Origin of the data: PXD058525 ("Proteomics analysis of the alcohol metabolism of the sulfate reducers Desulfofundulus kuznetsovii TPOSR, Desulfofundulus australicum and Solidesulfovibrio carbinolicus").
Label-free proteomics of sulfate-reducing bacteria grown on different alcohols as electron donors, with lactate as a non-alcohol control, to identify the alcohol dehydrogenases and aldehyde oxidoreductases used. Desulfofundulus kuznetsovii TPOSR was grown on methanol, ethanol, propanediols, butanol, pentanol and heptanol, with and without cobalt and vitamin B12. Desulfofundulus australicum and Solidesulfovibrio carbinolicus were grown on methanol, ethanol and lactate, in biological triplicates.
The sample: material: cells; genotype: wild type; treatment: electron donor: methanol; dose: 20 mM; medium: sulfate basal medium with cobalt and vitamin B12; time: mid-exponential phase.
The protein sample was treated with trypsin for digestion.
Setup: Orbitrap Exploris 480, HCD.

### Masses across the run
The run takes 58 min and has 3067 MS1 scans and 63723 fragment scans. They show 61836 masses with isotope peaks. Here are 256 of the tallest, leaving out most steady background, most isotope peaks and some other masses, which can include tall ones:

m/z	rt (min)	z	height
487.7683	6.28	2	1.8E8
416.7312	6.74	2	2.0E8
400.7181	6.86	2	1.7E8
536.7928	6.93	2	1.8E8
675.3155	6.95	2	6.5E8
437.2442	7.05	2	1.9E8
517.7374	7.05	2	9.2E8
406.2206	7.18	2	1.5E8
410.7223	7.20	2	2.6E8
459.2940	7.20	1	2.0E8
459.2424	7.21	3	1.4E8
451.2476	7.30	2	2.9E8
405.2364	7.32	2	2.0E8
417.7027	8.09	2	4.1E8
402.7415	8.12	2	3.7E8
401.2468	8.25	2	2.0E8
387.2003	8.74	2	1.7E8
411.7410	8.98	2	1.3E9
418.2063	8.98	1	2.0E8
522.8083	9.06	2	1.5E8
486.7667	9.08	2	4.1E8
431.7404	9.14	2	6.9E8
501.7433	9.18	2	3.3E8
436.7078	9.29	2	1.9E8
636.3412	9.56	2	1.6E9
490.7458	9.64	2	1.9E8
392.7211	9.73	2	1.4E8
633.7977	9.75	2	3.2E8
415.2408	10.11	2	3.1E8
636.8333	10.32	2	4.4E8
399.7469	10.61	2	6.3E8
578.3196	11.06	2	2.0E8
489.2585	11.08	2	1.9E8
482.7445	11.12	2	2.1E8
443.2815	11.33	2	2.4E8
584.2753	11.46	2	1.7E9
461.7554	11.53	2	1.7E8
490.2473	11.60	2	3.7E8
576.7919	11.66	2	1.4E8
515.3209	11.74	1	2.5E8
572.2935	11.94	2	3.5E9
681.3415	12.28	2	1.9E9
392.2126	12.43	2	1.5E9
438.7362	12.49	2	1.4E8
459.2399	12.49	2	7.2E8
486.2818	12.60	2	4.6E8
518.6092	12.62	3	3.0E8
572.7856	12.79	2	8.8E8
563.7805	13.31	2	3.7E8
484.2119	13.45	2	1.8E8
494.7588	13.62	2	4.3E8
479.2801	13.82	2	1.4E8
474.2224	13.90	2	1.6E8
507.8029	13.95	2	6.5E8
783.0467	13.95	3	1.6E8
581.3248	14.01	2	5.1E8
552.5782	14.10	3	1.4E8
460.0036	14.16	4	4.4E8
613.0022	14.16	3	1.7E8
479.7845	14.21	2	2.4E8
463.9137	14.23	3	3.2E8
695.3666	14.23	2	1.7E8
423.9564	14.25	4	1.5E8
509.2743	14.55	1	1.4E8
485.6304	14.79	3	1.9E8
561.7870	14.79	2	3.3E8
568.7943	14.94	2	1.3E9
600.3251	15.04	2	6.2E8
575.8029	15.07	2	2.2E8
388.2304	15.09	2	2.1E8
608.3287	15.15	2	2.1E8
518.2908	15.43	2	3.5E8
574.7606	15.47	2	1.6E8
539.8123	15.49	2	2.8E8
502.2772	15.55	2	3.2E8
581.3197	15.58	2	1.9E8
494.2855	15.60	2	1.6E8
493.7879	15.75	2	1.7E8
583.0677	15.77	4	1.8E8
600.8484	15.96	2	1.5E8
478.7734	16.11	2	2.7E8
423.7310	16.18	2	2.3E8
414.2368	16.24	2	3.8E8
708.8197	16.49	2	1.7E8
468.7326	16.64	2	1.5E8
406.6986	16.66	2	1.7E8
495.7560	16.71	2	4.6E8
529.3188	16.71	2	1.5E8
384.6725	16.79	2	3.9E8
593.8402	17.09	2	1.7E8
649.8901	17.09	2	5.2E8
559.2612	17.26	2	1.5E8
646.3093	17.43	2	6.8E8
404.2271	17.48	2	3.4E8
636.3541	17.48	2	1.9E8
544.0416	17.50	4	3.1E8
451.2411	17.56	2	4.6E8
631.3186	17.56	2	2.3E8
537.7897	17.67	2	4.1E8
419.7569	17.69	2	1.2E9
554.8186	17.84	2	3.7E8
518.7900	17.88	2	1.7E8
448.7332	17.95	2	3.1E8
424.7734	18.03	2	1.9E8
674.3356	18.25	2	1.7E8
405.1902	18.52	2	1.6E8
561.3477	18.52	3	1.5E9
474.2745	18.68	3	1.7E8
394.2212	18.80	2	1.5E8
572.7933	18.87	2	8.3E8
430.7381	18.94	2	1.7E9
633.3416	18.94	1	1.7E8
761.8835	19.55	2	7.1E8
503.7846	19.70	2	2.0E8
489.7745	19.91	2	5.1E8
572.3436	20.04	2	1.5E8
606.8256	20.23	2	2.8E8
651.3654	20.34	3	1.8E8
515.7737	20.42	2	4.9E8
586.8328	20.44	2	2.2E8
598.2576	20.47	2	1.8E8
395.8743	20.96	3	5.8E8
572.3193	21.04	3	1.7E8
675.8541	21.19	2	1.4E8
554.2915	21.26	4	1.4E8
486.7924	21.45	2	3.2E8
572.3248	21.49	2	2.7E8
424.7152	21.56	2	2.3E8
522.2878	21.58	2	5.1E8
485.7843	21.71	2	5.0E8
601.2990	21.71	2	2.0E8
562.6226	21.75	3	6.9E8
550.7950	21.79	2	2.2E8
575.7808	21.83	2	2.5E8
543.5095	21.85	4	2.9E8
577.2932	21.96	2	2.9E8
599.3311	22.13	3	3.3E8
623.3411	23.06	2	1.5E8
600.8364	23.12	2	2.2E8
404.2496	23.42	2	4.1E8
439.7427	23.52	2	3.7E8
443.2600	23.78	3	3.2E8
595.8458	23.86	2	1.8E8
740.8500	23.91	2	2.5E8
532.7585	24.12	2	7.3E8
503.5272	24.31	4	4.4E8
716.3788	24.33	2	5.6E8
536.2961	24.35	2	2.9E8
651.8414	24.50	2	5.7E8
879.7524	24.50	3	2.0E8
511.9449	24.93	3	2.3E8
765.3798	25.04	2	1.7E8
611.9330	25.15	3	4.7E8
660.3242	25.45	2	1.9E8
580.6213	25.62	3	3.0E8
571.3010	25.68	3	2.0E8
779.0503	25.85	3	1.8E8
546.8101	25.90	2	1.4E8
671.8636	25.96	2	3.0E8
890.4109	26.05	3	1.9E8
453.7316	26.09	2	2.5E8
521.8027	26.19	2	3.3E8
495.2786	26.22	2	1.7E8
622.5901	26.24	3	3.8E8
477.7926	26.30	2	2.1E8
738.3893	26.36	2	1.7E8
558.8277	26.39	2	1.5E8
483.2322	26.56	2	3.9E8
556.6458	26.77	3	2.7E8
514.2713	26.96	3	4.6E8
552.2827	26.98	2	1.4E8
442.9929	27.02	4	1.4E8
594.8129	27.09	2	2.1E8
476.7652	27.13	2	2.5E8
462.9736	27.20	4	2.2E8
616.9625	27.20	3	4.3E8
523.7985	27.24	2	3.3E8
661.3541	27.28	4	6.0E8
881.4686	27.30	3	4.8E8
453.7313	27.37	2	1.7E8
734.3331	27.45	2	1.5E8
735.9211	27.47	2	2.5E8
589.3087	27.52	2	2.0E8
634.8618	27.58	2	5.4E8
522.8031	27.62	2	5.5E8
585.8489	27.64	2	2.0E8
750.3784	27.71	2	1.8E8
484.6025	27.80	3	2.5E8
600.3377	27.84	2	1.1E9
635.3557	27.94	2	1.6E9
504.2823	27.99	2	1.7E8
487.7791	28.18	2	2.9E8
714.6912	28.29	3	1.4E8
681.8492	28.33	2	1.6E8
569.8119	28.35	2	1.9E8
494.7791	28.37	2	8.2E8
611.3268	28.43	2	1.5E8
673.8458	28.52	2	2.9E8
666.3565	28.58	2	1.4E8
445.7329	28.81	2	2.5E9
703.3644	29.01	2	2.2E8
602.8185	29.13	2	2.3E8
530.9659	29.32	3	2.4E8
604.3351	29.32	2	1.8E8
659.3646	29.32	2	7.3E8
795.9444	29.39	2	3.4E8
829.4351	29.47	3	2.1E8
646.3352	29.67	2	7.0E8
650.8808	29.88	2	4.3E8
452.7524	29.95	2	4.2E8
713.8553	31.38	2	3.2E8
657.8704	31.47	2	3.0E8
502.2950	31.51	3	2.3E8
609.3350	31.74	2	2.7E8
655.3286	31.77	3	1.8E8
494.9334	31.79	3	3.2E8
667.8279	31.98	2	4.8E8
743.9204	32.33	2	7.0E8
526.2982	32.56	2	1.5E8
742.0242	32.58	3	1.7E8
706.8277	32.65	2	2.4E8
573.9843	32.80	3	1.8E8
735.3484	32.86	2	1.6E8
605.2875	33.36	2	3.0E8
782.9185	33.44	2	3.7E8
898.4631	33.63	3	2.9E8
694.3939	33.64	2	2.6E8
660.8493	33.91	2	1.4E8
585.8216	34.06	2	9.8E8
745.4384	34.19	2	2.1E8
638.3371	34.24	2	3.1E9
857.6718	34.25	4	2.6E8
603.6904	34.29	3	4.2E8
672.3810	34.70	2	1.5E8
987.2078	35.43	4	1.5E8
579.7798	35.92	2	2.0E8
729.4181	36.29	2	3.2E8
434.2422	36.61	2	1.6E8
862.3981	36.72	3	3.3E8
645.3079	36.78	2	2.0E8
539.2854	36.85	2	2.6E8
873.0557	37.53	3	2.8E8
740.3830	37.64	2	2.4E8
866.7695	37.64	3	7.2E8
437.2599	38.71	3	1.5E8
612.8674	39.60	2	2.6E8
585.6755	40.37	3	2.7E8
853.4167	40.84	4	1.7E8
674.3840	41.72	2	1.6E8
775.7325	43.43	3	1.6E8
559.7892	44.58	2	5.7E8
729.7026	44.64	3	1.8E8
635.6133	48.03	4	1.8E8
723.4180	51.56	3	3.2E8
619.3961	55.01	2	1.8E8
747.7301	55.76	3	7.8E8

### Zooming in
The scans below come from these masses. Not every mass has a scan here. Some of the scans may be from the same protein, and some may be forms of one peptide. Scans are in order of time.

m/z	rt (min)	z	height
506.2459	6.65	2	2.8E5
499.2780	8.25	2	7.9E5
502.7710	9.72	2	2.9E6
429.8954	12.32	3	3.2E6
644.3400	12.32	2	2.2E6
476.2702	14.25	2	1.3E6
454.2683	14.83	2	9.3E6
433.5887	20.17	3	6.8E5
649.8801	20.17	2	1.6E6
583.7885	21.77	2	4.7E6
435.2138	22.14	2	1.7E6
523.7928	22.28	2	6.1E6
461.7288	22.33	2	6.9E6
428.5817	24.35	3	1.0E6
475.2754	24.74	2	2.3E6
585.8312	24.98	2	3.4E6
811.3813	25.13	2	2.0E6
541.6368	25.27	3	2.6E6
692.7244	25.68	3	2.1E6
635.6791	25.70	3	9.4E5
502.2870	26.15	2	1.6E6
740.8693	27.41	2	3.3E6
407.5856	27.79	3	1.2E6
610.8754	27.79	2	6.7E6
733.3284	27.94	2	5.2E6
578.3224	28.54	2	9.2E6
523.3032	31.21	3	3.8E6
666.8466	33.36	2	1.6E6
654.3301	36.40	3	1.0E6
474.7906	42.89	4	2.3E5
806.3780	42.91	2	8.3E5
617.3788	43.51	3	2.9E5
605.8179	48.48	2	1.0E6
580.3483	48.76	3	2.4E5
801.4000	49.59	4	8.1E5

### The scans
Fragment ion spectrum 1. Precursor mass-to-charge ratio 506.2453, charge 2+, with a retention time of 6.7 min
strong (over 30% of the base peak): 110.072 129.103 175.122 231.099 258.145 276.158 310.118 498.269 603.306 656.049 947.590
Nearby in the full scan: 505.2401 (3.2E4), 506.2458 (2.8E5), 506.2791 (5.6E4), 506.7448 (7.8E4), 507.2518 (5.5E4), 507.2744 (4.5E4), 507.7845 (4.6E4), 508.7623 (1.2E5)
Ions assigned: 175.12 y1; 603.31 y4; 310.12 b3; 110.07 H immonium
What it could be:
1) DGHVYHQR (highly likely, 90%)
From: DNA gyrase subunit B (gyrB, A0A1M6D121, Desulfofundulus thermosubterraneus)

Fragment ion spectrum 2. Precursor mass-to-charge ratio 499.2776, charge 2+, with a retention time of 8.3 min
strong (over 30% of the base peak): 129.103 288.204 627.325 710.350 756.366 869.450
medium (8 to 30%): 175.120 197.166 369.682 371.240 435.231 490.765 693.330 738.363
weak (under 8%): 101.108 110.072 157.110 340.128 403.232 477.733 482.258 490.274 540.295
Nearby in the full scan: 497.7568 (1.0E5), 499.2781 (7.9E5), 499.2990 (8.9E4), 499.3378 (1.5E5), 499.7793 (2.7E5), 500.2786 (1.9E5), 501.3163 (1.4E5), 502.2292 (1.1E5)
Ions assigned: 175.12 y1; 288.20 y2; 403.23 y3; 540.30 y4; 627.33 y5; 756.37 y6; 869.45 y7; 435.23 y7++; 710.35 b6; 157.11 y1-H2O; 738.36 y6-H2O; 369.68 y6-H2O++; 693.33 b6-NH3; 101.11 a1; 490.27 parent-H2O++; 490.77 parent-NH3++; 340.13 SHD internal; 110.07 H immonium
What it could be:
1) KLESHDLR (almost certain, 99%)
From: Flagellar brake protein (C3Y92_07925, A0A4P6HJ89, Solidesulfovibrio carbinolicus)

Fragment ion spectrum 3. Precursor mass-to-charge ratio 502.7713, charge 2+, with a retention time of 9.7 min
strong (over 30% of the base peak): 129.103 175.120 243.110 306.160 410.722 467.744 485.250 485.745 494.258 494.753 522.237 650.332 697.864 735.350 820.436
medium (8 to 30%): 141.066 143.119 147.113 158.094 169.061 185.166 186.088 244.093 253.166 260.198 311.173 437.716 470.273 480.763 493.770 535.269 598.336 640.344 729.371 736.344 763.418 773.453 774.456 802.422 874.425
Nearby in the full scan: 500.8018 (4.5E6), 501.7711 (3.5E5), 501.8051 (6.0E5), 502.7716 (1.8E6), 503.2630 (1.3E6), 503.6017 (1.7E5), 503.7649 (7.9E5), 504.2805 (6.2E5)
Ions assigned: 175.12 y1; 535.27 y4; 735.35 y6; 470.27 b4; 598.34 b5; 729.37 b6; 158.09 y1-NH3; 874.43 y7-NH3; 437.72 y7-NH3++; 253.17 b2-NH3; 493.77 parent-H2O++; 494.26 parent-NH3++; 485.25 RAEQ internal
What it could be:
1) LRAEQMTR (almost certain, 99%)
From: Histidine kinase (C3Y92_18395, A0A4P6I4Z7, Solidesulfovibrio carbinolicus)

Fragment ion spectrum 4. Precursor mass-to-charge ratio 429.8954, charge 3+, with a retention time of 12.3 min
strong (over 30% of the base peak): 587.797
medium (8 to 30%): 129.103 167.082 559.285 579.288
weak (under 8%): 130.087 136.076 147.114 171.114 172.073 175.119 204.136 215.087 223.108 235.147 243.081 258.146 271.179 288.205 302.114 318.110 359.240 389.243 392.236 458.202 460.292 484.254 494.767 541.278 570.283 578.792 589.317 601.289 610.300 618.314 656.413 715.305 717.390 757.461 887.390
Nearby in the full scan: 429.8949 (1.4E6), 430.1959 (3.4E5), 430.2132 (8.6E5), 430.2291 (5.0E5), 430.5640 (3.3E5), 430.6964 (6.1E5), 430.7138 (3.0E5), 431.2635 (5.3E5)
Ions assigned: 175.12 y1; 288.21 y2; 359.24 y3; 460.29 y4; 717.39 y6; 494.77 y8++; 559.29 y9++; 587.80 y10++; 171.11 b2; 271.18 y2-NH3; 578.79 y10-H2O++; 579.29 y10-NH3++; 458.20 GERD internal
What it could be:
1) IGERDQETALR (almost certain, 99%)
From: Histidine kinase (C3Y92_18395, A0A4P6I4Z7, Solidesulfovibrio carbinolicus)

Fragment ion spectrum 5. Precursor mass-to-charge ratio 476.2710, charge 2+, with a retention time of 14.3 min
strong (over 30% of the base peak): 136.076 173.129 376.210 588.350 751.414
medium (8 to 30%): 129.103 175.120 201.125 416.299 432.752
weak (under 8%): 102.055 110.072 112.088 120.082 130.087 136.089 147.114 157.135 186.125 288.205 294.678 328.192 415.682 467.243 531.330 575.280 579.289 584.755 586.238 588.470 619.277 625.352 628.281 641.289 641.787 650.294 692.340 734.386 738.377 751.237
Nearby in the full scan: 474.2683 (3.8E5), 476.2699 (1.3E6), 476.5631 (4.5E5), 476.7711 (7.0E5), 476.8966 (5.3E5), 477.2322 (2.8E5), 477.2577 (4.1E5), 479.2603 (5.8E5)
Ions assigned: 175.12 y1; 288.21 y2; 416.30 y3; 531.33 y4; 588.35 y5; 294.68 y5++; 751.41 y6; 376.21 y6++; 432.75 y7++; 201.13 b2; 734.39 y6-NH3; 173.13 a2; 112.09 R-NH3 immonium; 136.08 Y immonium
What it could be:
1) SLYGDKIR (almost certain, 99%)
From: Histidine kinase (C3Y92_18395, A0A4P6I4Z7, Solidesulfovibrio carbinolicus)

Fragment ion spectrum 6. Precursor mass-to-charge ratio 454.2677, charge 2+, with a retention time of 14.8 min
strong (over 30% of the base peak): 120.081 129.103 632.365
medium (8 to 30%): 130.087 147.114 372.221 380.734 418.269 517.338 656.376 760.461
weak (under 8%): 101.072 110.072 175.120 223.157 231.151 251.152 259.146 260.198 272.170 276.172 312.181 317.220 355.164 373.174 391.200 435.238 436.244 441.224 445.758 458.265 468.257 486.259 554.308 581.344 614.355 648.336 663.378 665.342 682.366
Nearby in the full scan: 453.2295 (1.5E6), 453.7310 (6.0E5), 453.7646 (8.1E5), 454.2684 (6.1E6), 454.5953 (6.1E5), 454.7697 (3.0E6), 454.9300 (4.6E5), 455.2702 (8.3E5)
Ions assigned: 147.11 y1; 260.20 y2; 317.22 y3; 418.27 y4; 517.34 y5; 632.37 y6; 760.46 y7; 380.73 y7++; 276.17 b2; 391.20 b3; 648.34 b6; 129.10 y1-H2O; 130.09 y1-NH3; 614.36 y6-H2O; 372.22 y7-NH3++; 259.15 b2-NH3; 445.76 parent-NH3++; 373.17 DVTG internal; 120.08 F immonium
What it could be:
1) FKDVTGLK (almost certain, 99%)
From: Outer membrane lipid asymmetry maintenance protein MlaD (mlaD, A0A4V0YQW6, Solidesulfovibrio carbinolicus)
Looks chimeric with: KANPGLVQLEHR, 3+, precursor 454.60. Ions: 175.12 y1; 312.18 y2; 441.22 y3; 468.26 b5; 554.31 y4; 581.34 b6; 682.37 y5

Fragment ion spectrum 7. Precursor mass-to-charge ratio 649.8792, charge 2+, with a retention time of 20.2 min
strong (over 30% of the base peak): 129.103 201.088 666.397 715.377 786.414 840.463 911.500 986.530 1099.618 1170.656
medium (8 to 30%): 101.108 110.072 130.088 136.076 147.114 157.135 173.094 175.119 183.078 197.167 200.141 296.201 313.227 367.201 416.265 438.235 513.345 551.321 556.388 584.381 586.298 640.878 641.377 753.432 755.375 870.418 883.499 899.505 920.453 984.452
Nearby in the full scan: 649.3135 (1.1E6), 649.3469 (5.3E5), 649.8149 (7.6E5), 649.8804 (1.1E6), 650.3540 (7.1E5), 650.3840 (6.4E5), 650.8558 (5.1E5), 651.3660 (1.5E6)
Ions assigned: 175.12 y1; 416.27 y4; 715.38 y7; 786.41 y8; 899.51 y9; 986.53 y10; 1099.62 y11; 1170.66 y12; 200.14 b2; 313.23 b3; 513.35 b5; 584.38 b6; 883.50 b9; 296.20 b3-NH3; 101.11 a1; 556.39 a6; 640.88 parent-H2O++; 641.38 parent-H2O++ M+1
What it could be:
1) KALSIAPSDAGLR (almost certain, 99%)
From: Histidine kinase (C3Y92_18395, A0A4P6I4Z7, Solidesulfovibrio carbinolicus)
Looks chimeric with: EAINDGM[+15.9949]IAGYK, 2+, precursor 649.31. Ions: 147.11 y1; 201.09 b2; 367.20 y3; 438.24 y4; 551.32 y5; 984.45 y9

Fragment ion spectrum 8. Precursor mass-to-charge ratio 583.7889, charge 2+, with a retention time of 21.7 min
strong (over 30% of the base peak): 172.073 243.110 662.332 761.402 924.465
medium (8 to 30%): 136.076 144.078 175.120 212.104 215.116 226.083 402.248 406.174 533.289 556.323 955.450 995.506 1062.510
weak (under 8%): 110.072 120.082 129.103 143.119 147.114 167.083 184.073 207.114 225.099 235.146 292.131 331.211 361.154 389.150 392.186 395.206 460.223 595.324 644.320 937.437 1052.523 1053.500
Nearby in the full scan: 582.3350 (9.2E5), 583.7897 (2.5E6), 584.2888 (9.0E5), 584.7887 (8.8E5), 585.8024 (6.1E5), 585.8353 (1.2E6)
Ions assigned: 175.12 y1; 331.21 y3; 402.25 y4; 533.29 y5; 662.33 y6; 761.40 y7; 924.47 y8; 995.51 y9; 1052.52 y10; 172.07 b2; 243.11 b3; 406.17 b4; 644.32 y6-H2O; 225.10 b3-H2O; 226.08 b3-NH3; 389.15 b4-NH3; 144.08 a2; 215.12 a3; 292.13 GAY internal; 392.19 YVE internal; 136.08 Y immonium
What it could be:
1) NGAYVEMAGVR (almost certain, 99%)
From: Outer membrane lipid asymmetry maintenance protein MlaD (mlaD, A0A4V0YQW6, Solidesulfovibrio carbinolicus)

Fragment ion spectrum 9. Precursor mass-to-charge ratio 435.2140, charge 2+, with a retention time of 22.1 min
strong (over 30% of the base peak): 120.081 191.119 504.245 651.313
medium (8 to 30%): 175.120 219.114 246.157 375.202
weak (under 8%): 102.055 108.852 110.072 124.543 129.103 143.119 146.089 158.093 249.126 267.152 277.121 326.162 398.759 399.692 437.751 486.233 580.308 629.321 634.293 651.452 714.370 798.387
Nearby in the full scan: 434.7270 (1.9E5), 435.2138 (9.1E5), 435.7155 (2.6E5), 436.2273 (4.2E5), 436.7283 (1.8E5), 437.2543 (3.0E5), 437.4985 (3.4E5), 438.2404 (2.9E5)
Ions assigned: 175.12 y1; 246.16 y2; 375.20 y3; 504.25 y4; 651.31 y5; 326.16 y5++; 798.39 y6; 399.69 y6++; 219.11 b2; 158.09 y1-NH3; 486.23 y4-H2O; 634.29 y5-NH3; 191.12 a2; 249.13 FE-CO internal; 277.12 FE internal; 102.06 E immonium; 120.08 F immonium
What it could be:
1) AFFEEAR (almost certain, 99%)
From: Histidine kinase (C3Y92_18395, A0A4P6I4Z7, Solidesulfovibrio carbinolicus)

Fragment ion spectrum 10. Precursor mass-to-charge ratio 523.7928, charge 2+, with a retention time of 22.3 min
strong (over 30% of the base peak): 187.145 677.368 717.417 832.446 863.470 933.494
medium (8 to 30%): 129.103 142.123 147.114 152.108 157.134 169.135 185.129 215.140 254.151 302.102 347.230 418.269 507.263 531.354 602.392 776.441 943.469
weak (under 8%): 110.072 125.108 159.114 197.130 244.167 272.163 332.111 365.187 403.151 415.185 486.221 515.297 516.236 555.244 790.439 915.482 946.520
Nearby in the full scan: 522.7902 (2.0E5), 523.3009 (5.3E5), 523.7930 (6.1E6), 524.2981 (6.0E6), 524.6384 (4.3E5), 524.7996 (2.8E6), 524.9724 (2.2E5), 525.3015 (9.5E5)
Ions assigned: 147.11 y1; 347.23 y3; 418.27 y4; 531.35 y5; 602.39 y6; 717.42 y7; 832.45 y8; 933.49 y9; 215.14 b2; 516.24 b5; 129.10 y1-H2O; 915.48 y9-H2O; 197.13 b2-H2O; 187.15 a2; 302.10 DDA internal; 332.11 TDD internal; 403.15 TDDA internal; 415.19 DDAI internal
What it could be:
1) LTDDAIASIK (almost certain, 99%)
From: Outer membrane lipid asymmetry maintenance protein MlaD (mlaD, A0A4V0YQW6, Solidesulfovibrio carbinolicus)
Looks chimeric with: IASVGLAASMK, 2+, precursor 524.30. Ions: 185.13 b2; 272.16 b3; 365.19 y3; 507.26 y5; 677.37 y7; 776.44 y8; 863.47 y9

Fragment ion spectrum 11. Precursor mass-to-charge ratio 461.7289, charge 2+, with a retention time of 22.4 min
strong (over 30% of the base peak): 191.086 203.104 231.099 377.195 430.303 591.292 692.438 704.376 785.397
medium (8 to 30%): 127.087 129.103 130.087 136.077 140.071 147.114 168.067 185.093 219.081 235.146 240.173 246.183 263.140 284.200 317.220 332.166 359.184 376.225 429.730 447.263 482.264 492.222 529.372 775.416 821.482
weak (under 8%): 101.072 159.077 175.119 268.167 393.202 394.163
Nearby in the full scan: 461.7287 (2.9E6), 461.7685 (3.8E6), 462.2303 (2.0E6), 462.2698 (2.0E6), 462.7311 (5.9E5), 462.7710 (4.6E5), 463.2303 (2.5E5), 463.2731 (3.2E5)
Ions assigned: no assignments
What it could be: no peptide assigned
Several fragments fit a peptide of similar m/z: TEYVLAVK, 2+, precursor 461.77. Ions: 147.11 y1; 231.10 b2; 246.18 y2; 317.22 y3; 394.16 b3; 430.30 y4; 529.37 y5; 692.44 y6; 821.48 y7

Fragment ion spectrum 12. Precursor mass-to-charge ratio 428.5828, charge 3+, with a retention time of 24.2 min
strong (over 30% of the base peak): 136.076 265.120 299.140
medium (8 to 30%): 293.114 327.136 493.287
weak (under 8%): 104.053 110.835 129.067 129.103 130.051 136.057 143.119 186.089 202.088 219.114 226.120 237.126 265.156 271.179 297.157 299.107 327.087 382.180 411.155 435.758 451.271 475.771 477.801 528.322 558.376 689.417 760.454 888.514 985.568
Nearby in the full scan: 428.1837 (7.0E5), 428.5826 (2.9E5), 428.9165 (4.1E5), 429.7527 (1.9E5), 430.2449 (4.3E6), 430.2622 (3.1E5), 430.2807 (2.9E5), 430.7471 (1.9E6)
Ions assigned: 558.38 y5; 689.42 y6; 760.45 y7; 888.51 y8; 985.57 y9; 493.29 y9++; 129.07 b2; 186.09 b3; 129.10 y1-H2O; 271.18 y5-NH3++; 104.05 M immonium
What it could be:
1) AGGIPQAMAALRK (highly likely, 90%)
From: nicotinate-nucleotide diphosphorylase (carboxylating) (nadC, A0A4P6HKR6, Solidesulfovibrio carbinolicus)

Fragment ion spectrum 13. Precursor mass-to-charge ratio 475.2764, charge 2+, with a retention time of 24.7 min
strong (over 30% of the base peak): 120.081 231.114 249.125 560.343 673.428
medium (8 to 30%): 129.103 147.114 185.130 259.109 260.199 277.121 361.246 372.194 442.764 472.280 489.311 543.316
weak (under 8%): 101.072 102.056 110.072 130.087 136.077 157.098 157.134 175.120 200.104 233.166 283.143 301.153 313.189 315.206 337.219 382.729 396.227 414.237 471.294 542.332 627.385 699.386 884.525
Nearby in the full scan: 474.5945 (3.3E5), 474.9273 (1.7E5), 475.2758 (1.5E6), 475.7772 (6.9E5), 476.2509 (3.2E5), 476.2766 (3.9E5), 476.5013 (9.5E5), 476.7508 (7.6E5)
Ions assigned: 147.11 y1; 260.20 y2; 361.25 y3; 489.31 y4; 560.34 y5; 673.43 y6; 337.22 y6++; 277.12 b2; 129.10 y1-H2O; 130.09 y1-NH3; 471.29 y4-H2O; 472.28 y4-NH3; 542.33 y5-H2O; 543.32 y5-NH3; 259.11 b2-H2O; 372.19 b3-H2O; 102.06 a1; 249.13 a2; 157.13 LA-CO internal; 185.13 LA internal; 200.10 AQ internal; 283.14 AQT-H2O internal; 301.15 AQT internal; 313.19 LAQ internal; 414.24 LAQT internal; 101.07 Q immonium; 120.08 F immonium
What it could be:
1) EFLAQTLK (almost certain, 99%)
From: Histidine kinase (C3Y92_18395, A0A4P6I4Z7, Solidesulfovibrio carbinolicus)

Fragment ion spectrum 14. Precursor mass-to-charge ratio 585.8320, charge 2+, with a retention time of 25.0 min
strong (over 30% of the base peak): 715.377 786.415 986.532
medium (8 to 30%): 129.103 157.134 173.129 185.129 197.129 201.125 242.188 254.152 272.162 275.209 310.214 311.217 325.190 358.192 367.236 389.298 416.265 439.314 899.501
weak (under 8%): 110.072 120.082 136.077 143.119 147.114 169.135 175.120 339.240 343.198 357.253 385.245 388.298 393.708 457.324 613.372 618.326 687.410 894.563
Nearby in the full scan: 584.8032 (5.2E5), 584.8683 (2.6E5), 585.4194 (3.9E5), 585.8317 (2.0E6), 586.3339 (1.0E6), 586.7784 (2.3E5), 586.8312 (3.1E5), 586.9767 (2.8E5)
Relative to scan 7, the neutral mass is about 128.09 Da lighter. The peaks in common include scan 7's y1, y4, y7, y8, y9 and y10. Shifted by that mass: scan 7's b3 to 185.13 (b2 here), b5 to 385.25 (b4 here).
Ions assigned: 175.12 y1; 416.27 y4; 618.33 y6; 715.38 y7; 358.19 y7++; 786.42 y8; 393.71 y8++; 899.50 y9; 986.53 y10; 185.13 b2; 272.16 b3; 385.25 b4; 254.15 b3-H2O; 367.24 b4-H2O; 157.13 a2; 357.25 a4; 173.13 LS-CO internal; 201.13 LS internal
What it could be:
1) ALSIAPSDAGLR (almost certain, 99%)
From: Histidine kinase (C3Y92_18395, A0A4P6I4Z7, Solidesulfovibrio carbinolicus)

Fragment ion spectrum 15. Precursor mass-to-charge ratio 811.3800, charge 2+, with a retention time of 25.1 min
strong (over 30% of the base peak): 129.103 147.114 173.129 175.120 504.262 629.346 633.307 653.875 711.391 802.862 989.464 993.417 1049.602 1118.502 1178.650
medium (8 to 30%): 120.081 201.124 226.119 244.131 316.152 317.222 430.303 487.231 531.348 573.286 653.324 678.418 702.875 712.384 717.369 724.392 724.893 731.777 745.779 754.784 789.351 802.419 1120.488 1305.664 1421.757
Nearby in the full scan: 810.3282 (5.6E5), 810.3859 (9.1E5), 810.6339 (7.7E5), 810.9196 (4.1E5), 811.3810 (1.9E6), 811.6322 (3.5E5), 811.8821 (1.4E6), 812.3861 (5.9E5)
Ions assigned: 175.12 y1; 504.26 y4; 633.31 y5; 993.42 y8; 629.35 b5; 989.46 b8; 1118.50 b9; 487.23 y4-NH3; 802.86 parent-NH3++
What it could be:
1) RIMLDNMDEPTMR (highly likely, 90%)
From: nicotinate-nucleotide diphosphorylase (carboxylating) (nadC, A0A4P6HKR6, Solidesulfovibrio carbinolicus)

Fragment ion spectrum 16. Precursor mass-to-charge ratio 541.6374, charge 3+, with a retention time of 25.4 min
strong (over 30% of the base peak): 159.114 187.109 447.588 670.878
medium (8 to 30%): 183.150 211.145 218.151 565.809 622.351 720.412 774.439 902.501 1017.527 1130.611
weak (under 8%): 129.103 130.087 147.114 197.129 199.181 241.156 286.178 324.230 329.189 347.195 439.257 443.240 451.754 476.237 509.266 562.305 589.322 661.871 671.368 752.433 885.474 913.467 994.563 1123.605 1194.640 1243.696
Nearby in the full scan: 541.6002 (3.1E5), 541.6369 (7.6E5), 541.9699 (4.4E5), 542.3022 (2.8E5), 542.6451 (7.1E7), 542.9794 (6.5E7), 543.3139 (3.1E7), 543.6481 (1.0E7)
Ions assigned: no assignments
What it could be:
1) DHAALVGLTLDKDVR (less likely, 30%)
2) ASREARPAPVEAVAAK (less likely, 25%)
More than one peptide fits the precursor and some of the fragments.
From: Outer membrane lipid asymmetry maintenance protein MlaD (mlaD, A0A4V0YQW6, Solidesulfovibrio carbinolicus), if the peptide is right

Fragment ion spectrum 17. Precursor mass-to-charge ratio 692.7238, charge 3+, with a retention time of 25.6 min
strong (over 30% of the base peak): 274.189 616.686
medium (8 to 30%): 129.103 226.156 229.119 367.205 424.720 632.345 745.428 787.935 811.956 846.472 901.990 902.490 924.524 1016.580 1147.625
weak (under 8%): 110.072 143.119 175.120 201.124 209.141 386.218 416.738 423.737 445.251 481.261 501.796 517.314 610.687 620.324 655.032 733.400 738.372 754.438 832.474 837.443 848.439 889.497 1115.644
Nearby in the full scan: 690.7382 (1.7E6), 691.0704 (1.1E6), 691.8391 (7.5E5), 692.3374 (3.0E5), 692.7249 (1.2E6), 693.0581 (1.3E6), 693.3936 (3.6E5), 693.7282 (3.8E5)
Ions assigned: 175.12 y1; 274.19 y2; 517.31 y4; 632.35 y5; 745.43 y6; 846.47 y7; 423.74 y7++; 1016.58 y9; 1115.64 y10; 754.44 y14++; 811.96 y15++; 924.52 y17++; 616.69 y17+++; 655.03 y18+++; 229.12 b2; 848.44 b8; 424.72 b8++; 481.26 b9++; 901.99 b17++; 201.12 a2; 226.16 PK internal; 110.07 H immonium; 902.49 b17++ M+1
What it could be:
1) LDPKDHAALVGLTLDKDVR (almost certain, 99%)
From: Outer membrane lipid asymmetry maintenance protein MlaD (mlaD, A0A4V0YQW6, Solidesulfovibrio carbinolicus)

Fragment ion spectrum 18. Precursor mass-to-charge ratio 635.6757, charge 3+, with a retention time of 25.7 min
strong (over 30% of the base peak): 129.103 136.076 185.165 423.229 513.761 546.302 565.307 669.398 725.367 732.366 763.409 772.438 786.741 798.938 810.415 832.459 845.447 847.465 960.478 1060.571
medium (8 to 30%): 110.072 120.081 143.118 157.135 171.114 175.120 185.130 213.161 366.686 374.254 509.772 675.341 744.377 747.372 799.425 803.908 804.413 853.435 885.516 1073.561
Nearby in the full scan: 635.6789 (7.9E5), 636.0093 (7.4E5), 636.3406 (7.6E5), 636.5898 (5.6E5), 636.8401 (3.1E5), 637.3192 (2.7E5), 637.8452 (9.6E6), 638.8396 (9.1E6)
Ions assigned: 175.12 y1; 374.25 y3; 546.30 y5; 675.34 y6; 732.37 y7; 366.69 y7++; 845.45 y8; 423.23 y8++; 960.48 y9; 1073.56 y10; 747.37 y14++; 803.91 y15++; 853.44 y16++; 669.40 b7; 832.46 b8; 1060.57 b10; 143.12 AV-CO internal; 171.11 AV internal; 185.17 VI-CO internal; 213.16 VI internal; 136.08 Y immonium; 804.41 y15++ M+1
What it could be:
1) KAVIGEAYLDLGEGDKAR (almost certain, 99%)
From: Histidine kinase (C3Y92_18395, A0A4P6I4Z7, Solidesulfovibrio carbinolicus)

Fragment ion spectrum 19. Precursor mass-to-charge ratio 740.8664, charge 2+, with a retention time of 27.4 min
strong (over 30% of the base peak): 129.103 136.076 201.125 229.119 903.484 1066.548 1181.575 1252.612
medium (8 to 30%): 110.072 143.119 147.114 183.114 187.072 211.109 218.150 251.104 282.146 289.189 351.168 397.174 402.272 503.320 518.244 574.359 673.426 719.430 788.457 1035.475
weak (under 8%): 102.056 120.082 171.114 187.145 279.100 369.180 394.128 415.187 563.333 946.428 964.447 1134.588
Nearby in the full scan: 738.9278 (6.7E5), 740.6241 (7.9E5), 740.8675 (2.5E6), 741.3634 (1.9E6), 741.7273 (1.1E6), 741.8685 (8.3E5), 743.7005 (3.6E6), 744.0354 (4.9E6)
Ions assigned: 147.11 y1; 218.15 y2; 289.19 y3; 402.27 y4; 503.32 y5; 574.36 y6; 673.43 y7; 788.46 y8; 903.48 y9; 1066.55 y10; 1181.58 y11; 1252.61 y12; 229.12 b2; 415.19 b4; 129.10 y1-H2O; 211.11 b2-H2O; 282.15 b3-H2O; 397.17 b4-H2O; 102.06 a1; 201.13 a2; 143.12 VA-CO internal; 171.11 VA internal; 187.07 AD internal; 251.10 DY-CO internal; 279.10 DY internal; 394.13 DYD internal; 136.08 Y immonium
What it could be:
1) EVADYDDVATLAAK (almost certain, 99%)
From: Histidine kinase (C3Y92_18395, A0A4P6I4Z7, Solidesulfovibrio carbinolicus)

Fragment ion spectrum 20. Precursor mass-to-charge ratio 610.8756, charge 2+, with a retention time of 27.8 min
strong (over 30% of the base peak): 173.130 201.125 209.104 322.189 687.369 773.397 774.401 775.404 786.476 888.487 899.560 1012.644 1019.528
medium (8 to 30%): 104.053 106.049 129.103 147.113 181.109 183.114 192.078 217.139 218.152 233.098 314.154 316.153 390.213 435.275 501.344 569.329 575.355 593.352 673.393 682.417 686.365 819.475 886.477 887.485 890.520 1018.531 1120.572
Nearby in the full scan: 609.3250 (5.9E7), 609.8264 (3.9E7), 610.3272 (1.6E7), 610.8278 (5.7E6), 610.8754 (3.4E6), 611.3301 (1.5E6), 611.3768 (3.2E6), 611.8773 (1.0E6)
Ions assigned: 147.11 y1; 218.15 y2; 501.34 y5; 673.39 y7; 786.48 y8; 899.56 y9; 1012.64 y10; 575.36 y11++; 209.10 b2; 322.19 b3; 435.28 b4; 819.48 b8; 890.52 b9; 129.10 y1-H2O; 201.13 y2-NH3; 181.11 a2
What it could be:
1) AHLLLGDVALAK (almost certain, 99%)
From: Histidine kinase (C3Y92_18395, A0A4P6I4Z7, Solidesulfovibrio carbinolicus)
Looks chimeric with: VTMLSPAQGWK, 2+, precursor 609.33. Ions: 390.21 y3; 686.37 y6; 773.40 y7; 886.48 y8

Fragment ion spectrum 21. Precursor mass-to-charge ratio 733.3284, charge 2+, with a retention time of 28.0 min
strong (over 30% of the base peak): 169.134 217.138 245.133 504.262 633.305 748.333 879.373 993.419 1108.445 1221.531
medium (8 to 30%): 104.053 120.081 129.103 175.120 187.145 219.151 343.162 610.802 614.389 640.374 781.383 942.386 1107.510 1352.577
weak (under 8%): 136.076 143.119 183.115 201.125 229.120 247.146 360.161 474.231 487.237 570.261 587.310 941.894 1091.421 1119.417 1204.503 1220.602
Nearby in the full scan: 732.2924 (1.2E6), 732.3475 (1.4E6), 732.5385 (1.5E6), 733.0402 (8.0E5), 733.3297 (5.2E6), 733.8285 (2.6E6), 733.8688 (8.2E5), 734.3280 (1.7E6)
Compared with scan 15, this peptide measures about 156.10 Da lighter. Shared peaks include scan 15's y1, y4, y5 and y8.
Ions assigned: 175.12 y1; 504.26 y4; 633.31 y5; 748.33 y6; 879.37 y7; 993.42 y8; 1108.45 y9; 1221.53 y10; 1352.58 y11; 245.13 b2; 487.24 y4-NH3; 1091.42 y9-NH3; 1204.50 y10-NH3; 570.26 b5-NH3; 217.14 a2; 201.13 LD-CO internal; 229.12 LD internal; 343.16 LDN internal; 360.16 MLD internal; 104.05 M immonium
What it could be:
1) IMLDNMDEPTMR (almost certain, 99%)
From: nicotinate-nucleotide diphosphorylase (carboxylating) (nadC, A0A4P6HKR6, Solidesulfovibrio carbinolicus)

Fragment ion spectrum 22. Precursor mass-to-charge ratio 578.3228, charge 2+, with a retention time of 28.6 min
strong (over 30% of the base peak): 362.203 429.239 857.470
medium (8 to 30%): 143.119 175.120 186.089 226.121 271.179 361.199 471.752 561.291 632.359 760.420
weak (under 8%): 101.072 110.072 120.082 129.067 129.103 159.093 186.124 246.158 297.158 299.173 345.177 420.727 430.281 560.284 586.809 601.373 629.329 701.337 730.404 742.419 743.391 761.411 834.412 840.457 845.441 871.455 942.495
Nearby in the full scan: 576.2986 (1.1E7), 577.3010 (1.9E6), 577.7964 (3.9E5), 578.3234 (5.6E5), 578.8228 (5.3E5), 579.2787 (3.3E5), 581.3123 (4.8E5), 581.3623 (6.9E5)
Relative to scan 12, this peptide measures about 128.10 Da lighter. Shared peaks include that scan's b2 and b3. Moved by the same mass, divided by the ion's charge: scan 12's y5 to 430.28 (y4 here), y7 to 632.36 (y6 here), y8 to 760.42 (y7 here), y9 to 857.47 (y8 here), y9++ to 429.24 (y8++ here).
Ions assigned: 175.12 y1; 430.28 y4; 632.36 y6; 760.42 y7; 857.47 y8; 429.24 y8++; 129.07 b2; 186.09 b3; 299.17 b4; 271.18 y2-NH3; 743.39 y7-NH3; 420.73 y8-NH3++; 101.07 a2; 226.12 PQ internal; 297.16 PQA internal
What it could be:
1) AGGIPQAMAALR (almost certain, 99%)
From: nicotinate-nucleotide diphosphorylase (carboxylating) (nadC, A0A4P6HKR6, Solidesulfovibrio carbinolicus)

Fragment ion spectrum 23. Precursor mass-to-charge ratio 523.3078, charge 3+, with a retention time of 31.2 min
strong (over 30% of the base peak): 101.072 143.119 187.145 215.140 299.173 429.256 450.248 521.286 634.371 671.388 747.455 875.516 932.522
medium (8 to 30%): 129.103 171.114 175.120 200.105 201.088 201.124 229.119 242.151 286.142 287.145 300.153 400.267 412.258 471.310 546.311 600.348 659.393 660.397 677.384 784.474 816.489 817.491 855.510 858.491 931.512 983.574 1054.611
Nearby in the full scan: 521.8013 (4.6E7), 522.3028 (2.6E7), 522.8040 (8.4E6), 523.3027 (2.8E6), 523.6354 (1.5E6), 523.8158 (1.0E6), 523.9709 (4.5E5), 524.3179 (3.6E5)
Ions assigned: 175.12 y1; 400.27 y3; 471.31 y4; 600.35 y5; 671.39 y6; 784.47 y7; 855.51 y8; 983.57 y9; 1054.61 y10; 677.38 y13++; 215.14 b2; 187.15 a2; 299.17 VAQ internal; 101.07 Q immonium
What it could be:
1) TLAEVAQAIAEAPKR (highly likely, 90%)
From: nicotinate-nucleotide diphosphorylase (carboxylating) (nadC, A0A4P6HKR6, Solidesulfovibrio carbinolicus)

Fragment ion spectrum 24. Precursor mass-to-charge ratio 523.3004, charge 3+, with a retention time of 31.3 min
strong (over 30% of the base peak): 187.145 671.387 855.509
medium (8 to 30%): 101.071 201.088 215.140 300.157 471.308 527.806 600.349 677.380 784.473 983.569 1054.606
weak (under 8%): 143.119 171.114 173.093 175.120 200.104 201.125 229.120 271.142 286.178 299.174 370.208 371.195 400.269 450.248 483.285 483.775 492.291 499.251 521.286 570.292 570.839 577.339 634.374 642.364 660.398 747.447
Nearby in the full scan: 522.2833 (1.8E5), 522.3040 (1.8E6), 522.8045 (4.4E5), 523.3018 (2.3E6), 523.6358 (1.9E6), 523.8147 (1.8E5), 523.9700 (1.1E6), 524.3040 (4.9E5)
Same precursor as scan 23 and at about the same time. Recurring here: that scan's y4, y5, y6, y7, y8, y9, y10 and y13++.
Ions assigned: 175.12 y1; 400.27 y3; 471.31 y4; 600.35 y5; 671.39 y6; 784.47 y7; 855.51 y8; 983.57 y9; 492.29 y9++; 1054.61 y10; 527.81 y10++; 577.34 y11++; 677.38 y13++; 215.14 b2; 286.18 b3; 483.29 y9-H2O++; 483.78 y9-NH3++; 187.15 a2; 143.12 VA-CO internal; 171.11 VA internal; 173.09 AE-CO internal; 200.10 AQ internal; 201.09 AE internal; 201.13 EV-CO internal; 229.12 EV internal; 271.14 AQA internal; 299.17 VAQ internal; 300.16 AEV internal; 370.21 VAQA internal; 371.20 AEVA internal; 101.07 Q immonium
What it could be:
1) TLAEVAQAIAEAPKR (almost certain, 99%)
From: nicotinate-nucleotide diphosphorylase (carboxylating) (nadC, A0A4P6HKR6, Solidesulfovibrio carbinolicus)

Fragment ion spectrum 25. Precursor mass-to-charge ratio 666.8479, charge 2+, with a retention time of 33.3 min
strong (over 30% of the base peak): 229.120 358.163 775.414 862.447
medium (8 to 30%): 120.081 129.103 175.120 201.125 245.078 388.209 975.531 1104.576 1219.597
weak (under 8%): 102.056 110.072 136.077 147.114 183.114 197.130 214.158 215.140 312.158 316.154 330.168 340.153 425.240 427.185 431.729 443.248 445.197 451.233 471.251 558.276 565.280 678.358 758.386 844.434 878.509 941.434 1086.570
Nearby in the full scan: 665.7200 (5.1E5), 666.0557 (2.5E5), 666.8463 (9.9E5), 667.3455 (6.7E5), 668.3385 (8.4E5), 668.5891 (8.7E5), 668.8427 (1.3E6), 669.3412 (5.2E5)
Ions assigned: 175.12 y1; 451.23 y3; 565.28 y4; 678.36 y5; 775.41 y6; 388.21 y6++; 862.45 y7; 431.73 y7++; 975.53 y8; 1104.58 y9; 1219.60 y10; 229.12 b2; 358.16 b3; 471.25 b4; 558.28 b5; 758.39 y6-NH3; 844.43 y7-H2O; 1086.57 y9-H2O; 340.15 b3-H2O; 201.13 a2; 330.17 a3; 245.08 DE internal; 445.20 DELS internal; 102.06 E immonium; 120.08 F immonium
What it could be:
1) LDELSPLNFER (almost certain, 99%)
From: Histidine kinase (C3Y92_18395, A0A4P6I4Z7, Solidesulfovibrio carbinolicus)

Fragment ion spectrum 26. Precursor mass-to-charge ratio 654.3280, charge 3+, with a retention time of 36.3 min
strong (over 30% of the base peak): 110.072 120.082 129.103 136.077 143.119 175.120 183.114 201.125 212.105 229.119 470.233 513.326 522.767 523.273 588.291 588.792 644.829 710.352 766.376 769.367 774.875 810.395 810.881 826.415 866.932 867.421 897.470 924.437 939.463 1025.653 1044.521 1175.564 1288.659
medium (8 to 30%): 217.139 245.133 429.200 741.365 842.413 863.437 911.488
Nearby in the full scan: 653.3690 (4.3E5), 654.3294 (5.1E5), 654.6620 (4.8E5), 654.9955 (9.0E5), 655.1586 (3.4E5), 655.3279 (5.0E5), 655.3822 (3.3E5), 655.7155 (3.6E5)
Ions assigned: 175.12 y1; 769.37 y6; 897.47 y7; 1044.52 y8; 522.77 y8++; 1175.56 y9; 588.29 y9++; 1288.66 y10; 644.83 y10++; 710.35 y11++; 774.88 y12++; 810.40 y13++; 866.93 y14++; 924.44 y15++; 229.12 b2; 523.27 y4-NH3; 201.13 a2; 217.14 ML-CO internal; 245.13 ML internal; 429.20 DLAE internal; 110.07 H immonium; 120.08 F immonium; 588.79 y9++ M+1
What it could be:
1) LDLAEMLMFKDNHIDR (almost certain, 99%)
From: nicotinate-nucleotide diphosphorylase (carboxylating) (nadC, A0A4P6HKR6, Solidesulfovibrio carbinolicus)

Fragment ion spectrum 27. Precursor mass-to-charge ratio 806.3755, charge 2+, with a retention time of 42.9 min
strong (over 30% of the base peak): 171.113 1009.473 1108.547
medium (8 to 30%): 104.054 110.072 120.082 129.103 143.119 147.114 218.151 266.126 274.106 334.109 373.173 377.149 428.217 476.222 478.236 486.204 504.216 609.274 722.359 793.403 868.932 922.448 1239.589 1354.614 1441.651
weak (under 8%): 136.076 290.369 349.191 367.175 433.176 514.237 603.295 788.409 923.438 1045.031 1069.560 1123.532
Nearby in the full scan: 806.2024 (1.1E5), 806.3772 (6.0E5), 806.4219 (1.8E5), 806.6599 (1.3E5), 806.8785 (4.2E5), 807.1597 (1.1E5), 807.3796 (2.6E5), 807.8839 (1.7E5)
Ions assigned: 147.11 y1; 218.15 y2; 349.19 y3; 478.24 y4; 609.27 y5; 722.36 y6; 793.40 y7; 922.45 y8; 1009.47 y9; 1108.55 y10; 1239.59 y11; 1354.61 y12; 1441.65 y13; 171.11 b2; 373.17 b4; 504.22 b5; 603.30 b6; 129.10 y1-H2O; 486.20 b5-H2O; 143.12 a2; 476.22 a5; 274.11 ASD internal; 334.11 SDM internal; 433.18 SDMV internal; 104.05 M immonium
What it could be:
1) VASDMVSEALMEMAK (almost certain, 99%)
From: Histidine kinase (C3Y92_18395, A0A4P6I4Z7, Solidesulfovibrio carbinolicus)

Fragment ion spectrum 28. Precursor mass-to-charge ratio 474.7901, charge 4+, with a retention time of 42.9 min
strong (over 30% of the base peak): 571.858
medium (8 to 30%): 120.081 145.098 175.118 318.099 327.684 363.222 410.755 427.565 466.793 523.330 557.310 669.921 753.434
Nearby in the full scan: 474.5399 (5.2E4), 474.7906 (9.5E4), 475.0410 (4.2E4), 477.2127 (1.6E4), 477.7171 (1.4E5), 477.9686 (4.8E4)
Ions assigned: 175.12 y1; 466.79 y7++; 523.33 y8++; 571.86 y9++; 669.92 y11++; 557.31 b5; 327.68 b6++; 753.43 b7; 145.10 a2; 120.08 F immonium
What it could be:
1) TADRLPVPLLVFLERR selected as M+1 (highly likely, 90%)
From: Histidine kinase (C3Y92_18395, A0A4P6I4Z7, Solidesulfovibrio carbinolicus)

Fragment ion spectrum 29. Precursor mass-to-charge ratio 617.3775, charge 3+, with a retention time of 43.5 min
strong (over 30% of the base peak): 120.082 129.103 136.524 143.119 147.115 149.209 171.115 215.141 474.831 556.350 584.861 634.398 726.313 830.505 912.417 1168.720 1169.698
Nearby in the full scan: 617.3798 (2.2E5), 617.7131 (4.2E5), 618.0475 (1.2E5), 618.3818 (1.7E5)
Ions assigned: 830.51 y7; 556.35 y10++; 1168.72 y11; 584.86 y11++; 634.40 y12++; 171.12 b2; 143.12 a2; 215.14 IT internal
What it could be:
1) AVVAEIVGPAITLLKAER (highly likely, 90%)
From: nicotinate-nucleotide diphosphorylase (carboxylating) (nadC, A0A4P6HKR6, Solidesulfovibrio carbinolicus)

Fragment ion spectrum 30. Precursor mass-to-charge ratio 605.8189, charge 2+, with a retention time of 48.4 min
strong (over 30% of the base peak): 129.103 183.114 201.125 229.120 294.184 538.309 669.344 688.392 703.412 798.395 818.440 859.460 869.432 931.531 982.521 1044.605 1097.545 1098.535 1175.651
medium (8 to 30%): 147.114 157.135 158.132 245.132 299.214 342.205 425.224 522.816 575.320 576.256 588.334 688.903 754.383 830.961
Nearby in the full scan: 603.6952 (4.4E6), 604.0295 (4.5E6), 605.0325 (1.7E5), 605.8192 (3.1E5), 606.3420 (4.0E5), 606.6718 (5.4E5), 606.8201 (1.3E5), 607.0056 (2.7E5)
Relative to scan 26, this peptide measures about 750.34 Da lighter. Shared peaks include that scan's b2. Moved by the same mass: that scan's y8 to 294.18 (y2 here), y9 to 425.22 (y3 here), y10 to 538.31 (y4 here).
Ions assigned: 147.11 y1; 294.18 y2; 425.22 y3; 538.31 y4; 798.40 y6; 869.43 y7; 982.52 y8; 1097.55 y9; 229.12 b2; 342.21 b3; 129.10 y1-H2O; 201.13 a2; 245.13 ML internal
What it could be:
1) LDLAEMLMFK (almost certain, 99%)
From: nicotinate-nucleotide diphosphorylase (carboxylating) (nadC, A0A4P6HKR6, Solidesulfovibrio carbinolicus)
Looks chimeric with: VGGDISIMLLDKASLER, 3+, precursor 606.34. Ions: 575.32 y5; 703.41 y6; 818.44 y7; 931.53 y8; 1175.65 y10

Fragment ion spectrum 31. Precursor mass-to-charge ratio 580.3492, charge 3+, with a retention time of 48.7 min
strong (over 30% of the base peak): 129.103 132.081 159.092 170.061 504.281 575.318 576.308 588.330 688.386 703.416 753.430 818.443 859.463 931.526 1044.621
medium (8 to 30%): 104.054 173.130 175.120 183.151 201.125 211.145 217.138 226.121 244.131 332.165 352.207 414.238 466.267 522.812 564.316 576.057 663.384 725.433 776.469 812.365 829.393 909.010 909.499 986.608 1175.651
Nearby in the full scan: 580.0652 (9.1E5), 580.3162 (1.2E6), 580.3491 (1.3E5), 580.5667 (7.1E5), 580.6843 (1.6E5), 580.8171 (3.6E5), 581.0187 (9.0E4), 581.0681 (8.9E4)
Ions assigned: 175.12 y1; 564.32 y4; 663.38 y5; 776.47 y6; 986.61 y8; 753.43 b7; 725.43 a7
What it could be:
1) TADRLPVPLLVFLER (highly likely, 90%)
From: Histidine kinase (C3Y92_18395, A0A4P6I4Z7, Solidesulfovibrio carbinolicus)
Looks chimeric with: WADKVGGDISIMLLDKASLER, 4+, precursor 580.06. Ions: 504.28 y4; 575.32 y5; 703.42 y6; 818.44 y7; 829.39 b8; 931.53 y8; 1175.65 y10

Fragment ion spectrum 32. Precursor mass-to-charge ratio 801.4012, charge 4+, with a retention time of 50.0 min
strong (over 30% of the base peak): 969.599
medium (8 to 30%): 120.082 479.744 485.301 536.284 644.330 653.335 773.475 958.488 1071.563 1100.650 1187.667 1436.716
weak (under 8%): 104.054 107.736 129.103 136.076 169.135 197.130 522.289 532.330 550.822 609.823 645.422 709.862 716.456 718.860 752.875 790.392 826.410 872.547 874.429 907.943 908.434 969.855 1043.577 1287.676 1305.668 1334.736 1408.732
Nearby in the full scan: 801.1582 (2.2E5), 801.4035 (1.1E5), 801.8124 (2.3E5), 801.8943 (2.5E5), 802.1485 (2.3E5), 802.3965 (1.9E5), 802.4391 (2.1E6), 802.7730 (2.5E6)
Ions assigned: no assignments
What it could be: unknown

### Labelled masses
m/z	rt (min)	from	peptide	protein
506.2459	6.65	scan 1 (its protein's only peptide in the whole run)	DGHVYHQR	gyrB (rests on one peptide)
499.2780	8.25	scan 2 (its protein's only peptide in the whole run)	KLESHDLR	Flagellar brake protein (A0A4P6HJ89) (rests on one peptide)
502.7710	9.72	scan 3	LRAEQMTR	Histidine kinase (A0A4P6I4Z7)
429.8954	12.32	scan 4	IGERDQETALR	Histidine kinase (A0A4P6I4Z7)
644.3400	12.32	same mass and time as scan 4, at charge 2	IGERDQETALR	Histidine kinase (A0A4P6I4Z7)
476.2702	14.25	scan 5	SLYGDKIR	Histidine kinase (A0A4P6I4Z7)
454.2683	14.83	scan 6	FKDVTGLK	mlaD
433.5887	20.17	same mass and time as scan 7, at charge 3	KALSIAPSDAGLR	Histidine kinase (A0A4P6I4Z7)
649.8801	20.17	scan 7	KALSIAPSDAGLR	Histidine kinase (A0A4P6I4Z7)
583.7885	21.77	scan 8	NGAYVEMAGVR	mlaD
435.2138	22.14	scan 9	AFFEEAR	Histidine kinase (A0A4P6I4Z7)
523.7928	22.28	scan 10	LTDDAIASIK	mlaD
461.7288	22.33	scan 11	unknown	-
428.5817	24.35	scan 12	AGGIPQAMAALRK	nadC
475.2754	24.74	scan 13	EFLAQTLK	Histidine kinase (A0A4P6I4Z7)
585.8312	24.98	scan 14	ALSIAPSDAGLR	Histidine kinase (A0A4P6I4Z7)
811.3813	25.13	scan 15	RIMLDNMDEPTMR	nadC
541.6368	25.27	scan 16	DHAALVGLTLDKDVR (only a guess)	mlaD, if the peptide is right
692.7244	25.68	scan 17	LDPKDHAALVGLTLDKDVR	mlaD
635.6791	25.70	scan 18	KAVIGEAYLDLGEGDKAR	Histidine kinase (A0A4P6I4Z7)
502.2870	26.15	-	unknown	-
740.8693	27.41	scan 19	EVADYDDVATLAAK	Histidine kinase (A0A4P6I4Z7)
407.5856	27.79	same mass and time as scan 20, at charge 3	AHLLLGDVALAK	Histidine kinase (A0A4P6I4Z7)
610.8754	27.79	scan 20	AHLLLGDVALAK	Histidine kinase (A0A4P6I4Z7)
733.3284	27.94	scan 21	IMLDNMDEPTMR	nadC
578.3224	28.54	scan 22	AGGIPQAMAALR	nadC
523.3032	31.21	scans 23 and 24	TLAEVAQAIAEAPKR	nadC
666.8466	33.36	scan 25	LDELSPLNFER	Histidine kinase (A0A4P6I4Z7)
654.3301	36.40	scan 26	LDLAEMLMFKDNHIDR	nadC
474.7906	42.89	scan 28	TADRLPVPLLVFLERR selected as M+1	Histidine kinase (A0A4P6I4Z7)
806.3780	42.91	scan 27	VASDMVSEALMEMAK	Histidine kinase (A0A4P6I4Z7)
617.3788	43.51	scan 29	AVVAEIVGPAITLLKAER	nadC
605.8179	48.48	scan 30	LDLAEMLMFK	nadC
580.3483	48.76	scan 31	TADRLPVPLLVFLER	Histidine kinase (A0A4P6I4Z7)
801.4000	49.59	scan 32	unknown	-

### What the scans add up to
- Scans 3, 4, 5, 7, 9, 13, 14, 18, 19, 20, 25, 27, 28 and 31: 14 peptides of Histidine kinase (C3Y92_18395, A0A4P6I4Z7, Solidesulfovibrio carbinolicus). These scans cover residues 7-14, 60-89, 104-111, 195-206, 253-288, 294-308, 310-320, 363-375 and 431-438 of its 455 residues.
- Scans 6, 8, 10 and 17: 4 peptides of Outer membrane lipid asymmetry maintenance protein MlaD (mlaD, A0A4V0YQW6, Solidesulfovibrio carbinolicus). These scans cover residues 45-63 and 72-100 of its 149 residues. Scan 16 may belong here too.
- Scans 12, 15, 21, 22, 23, 24, 26, 29 and 30: 8 peptides of nicotinate-nucleotide diphosphorylase (carboxylating) (nadC, A0A4P6HKR6, Solidesulfovibrio carbinolicus). These scans cover residues 92-109, 167-195 and 213-239 of its 296 residues.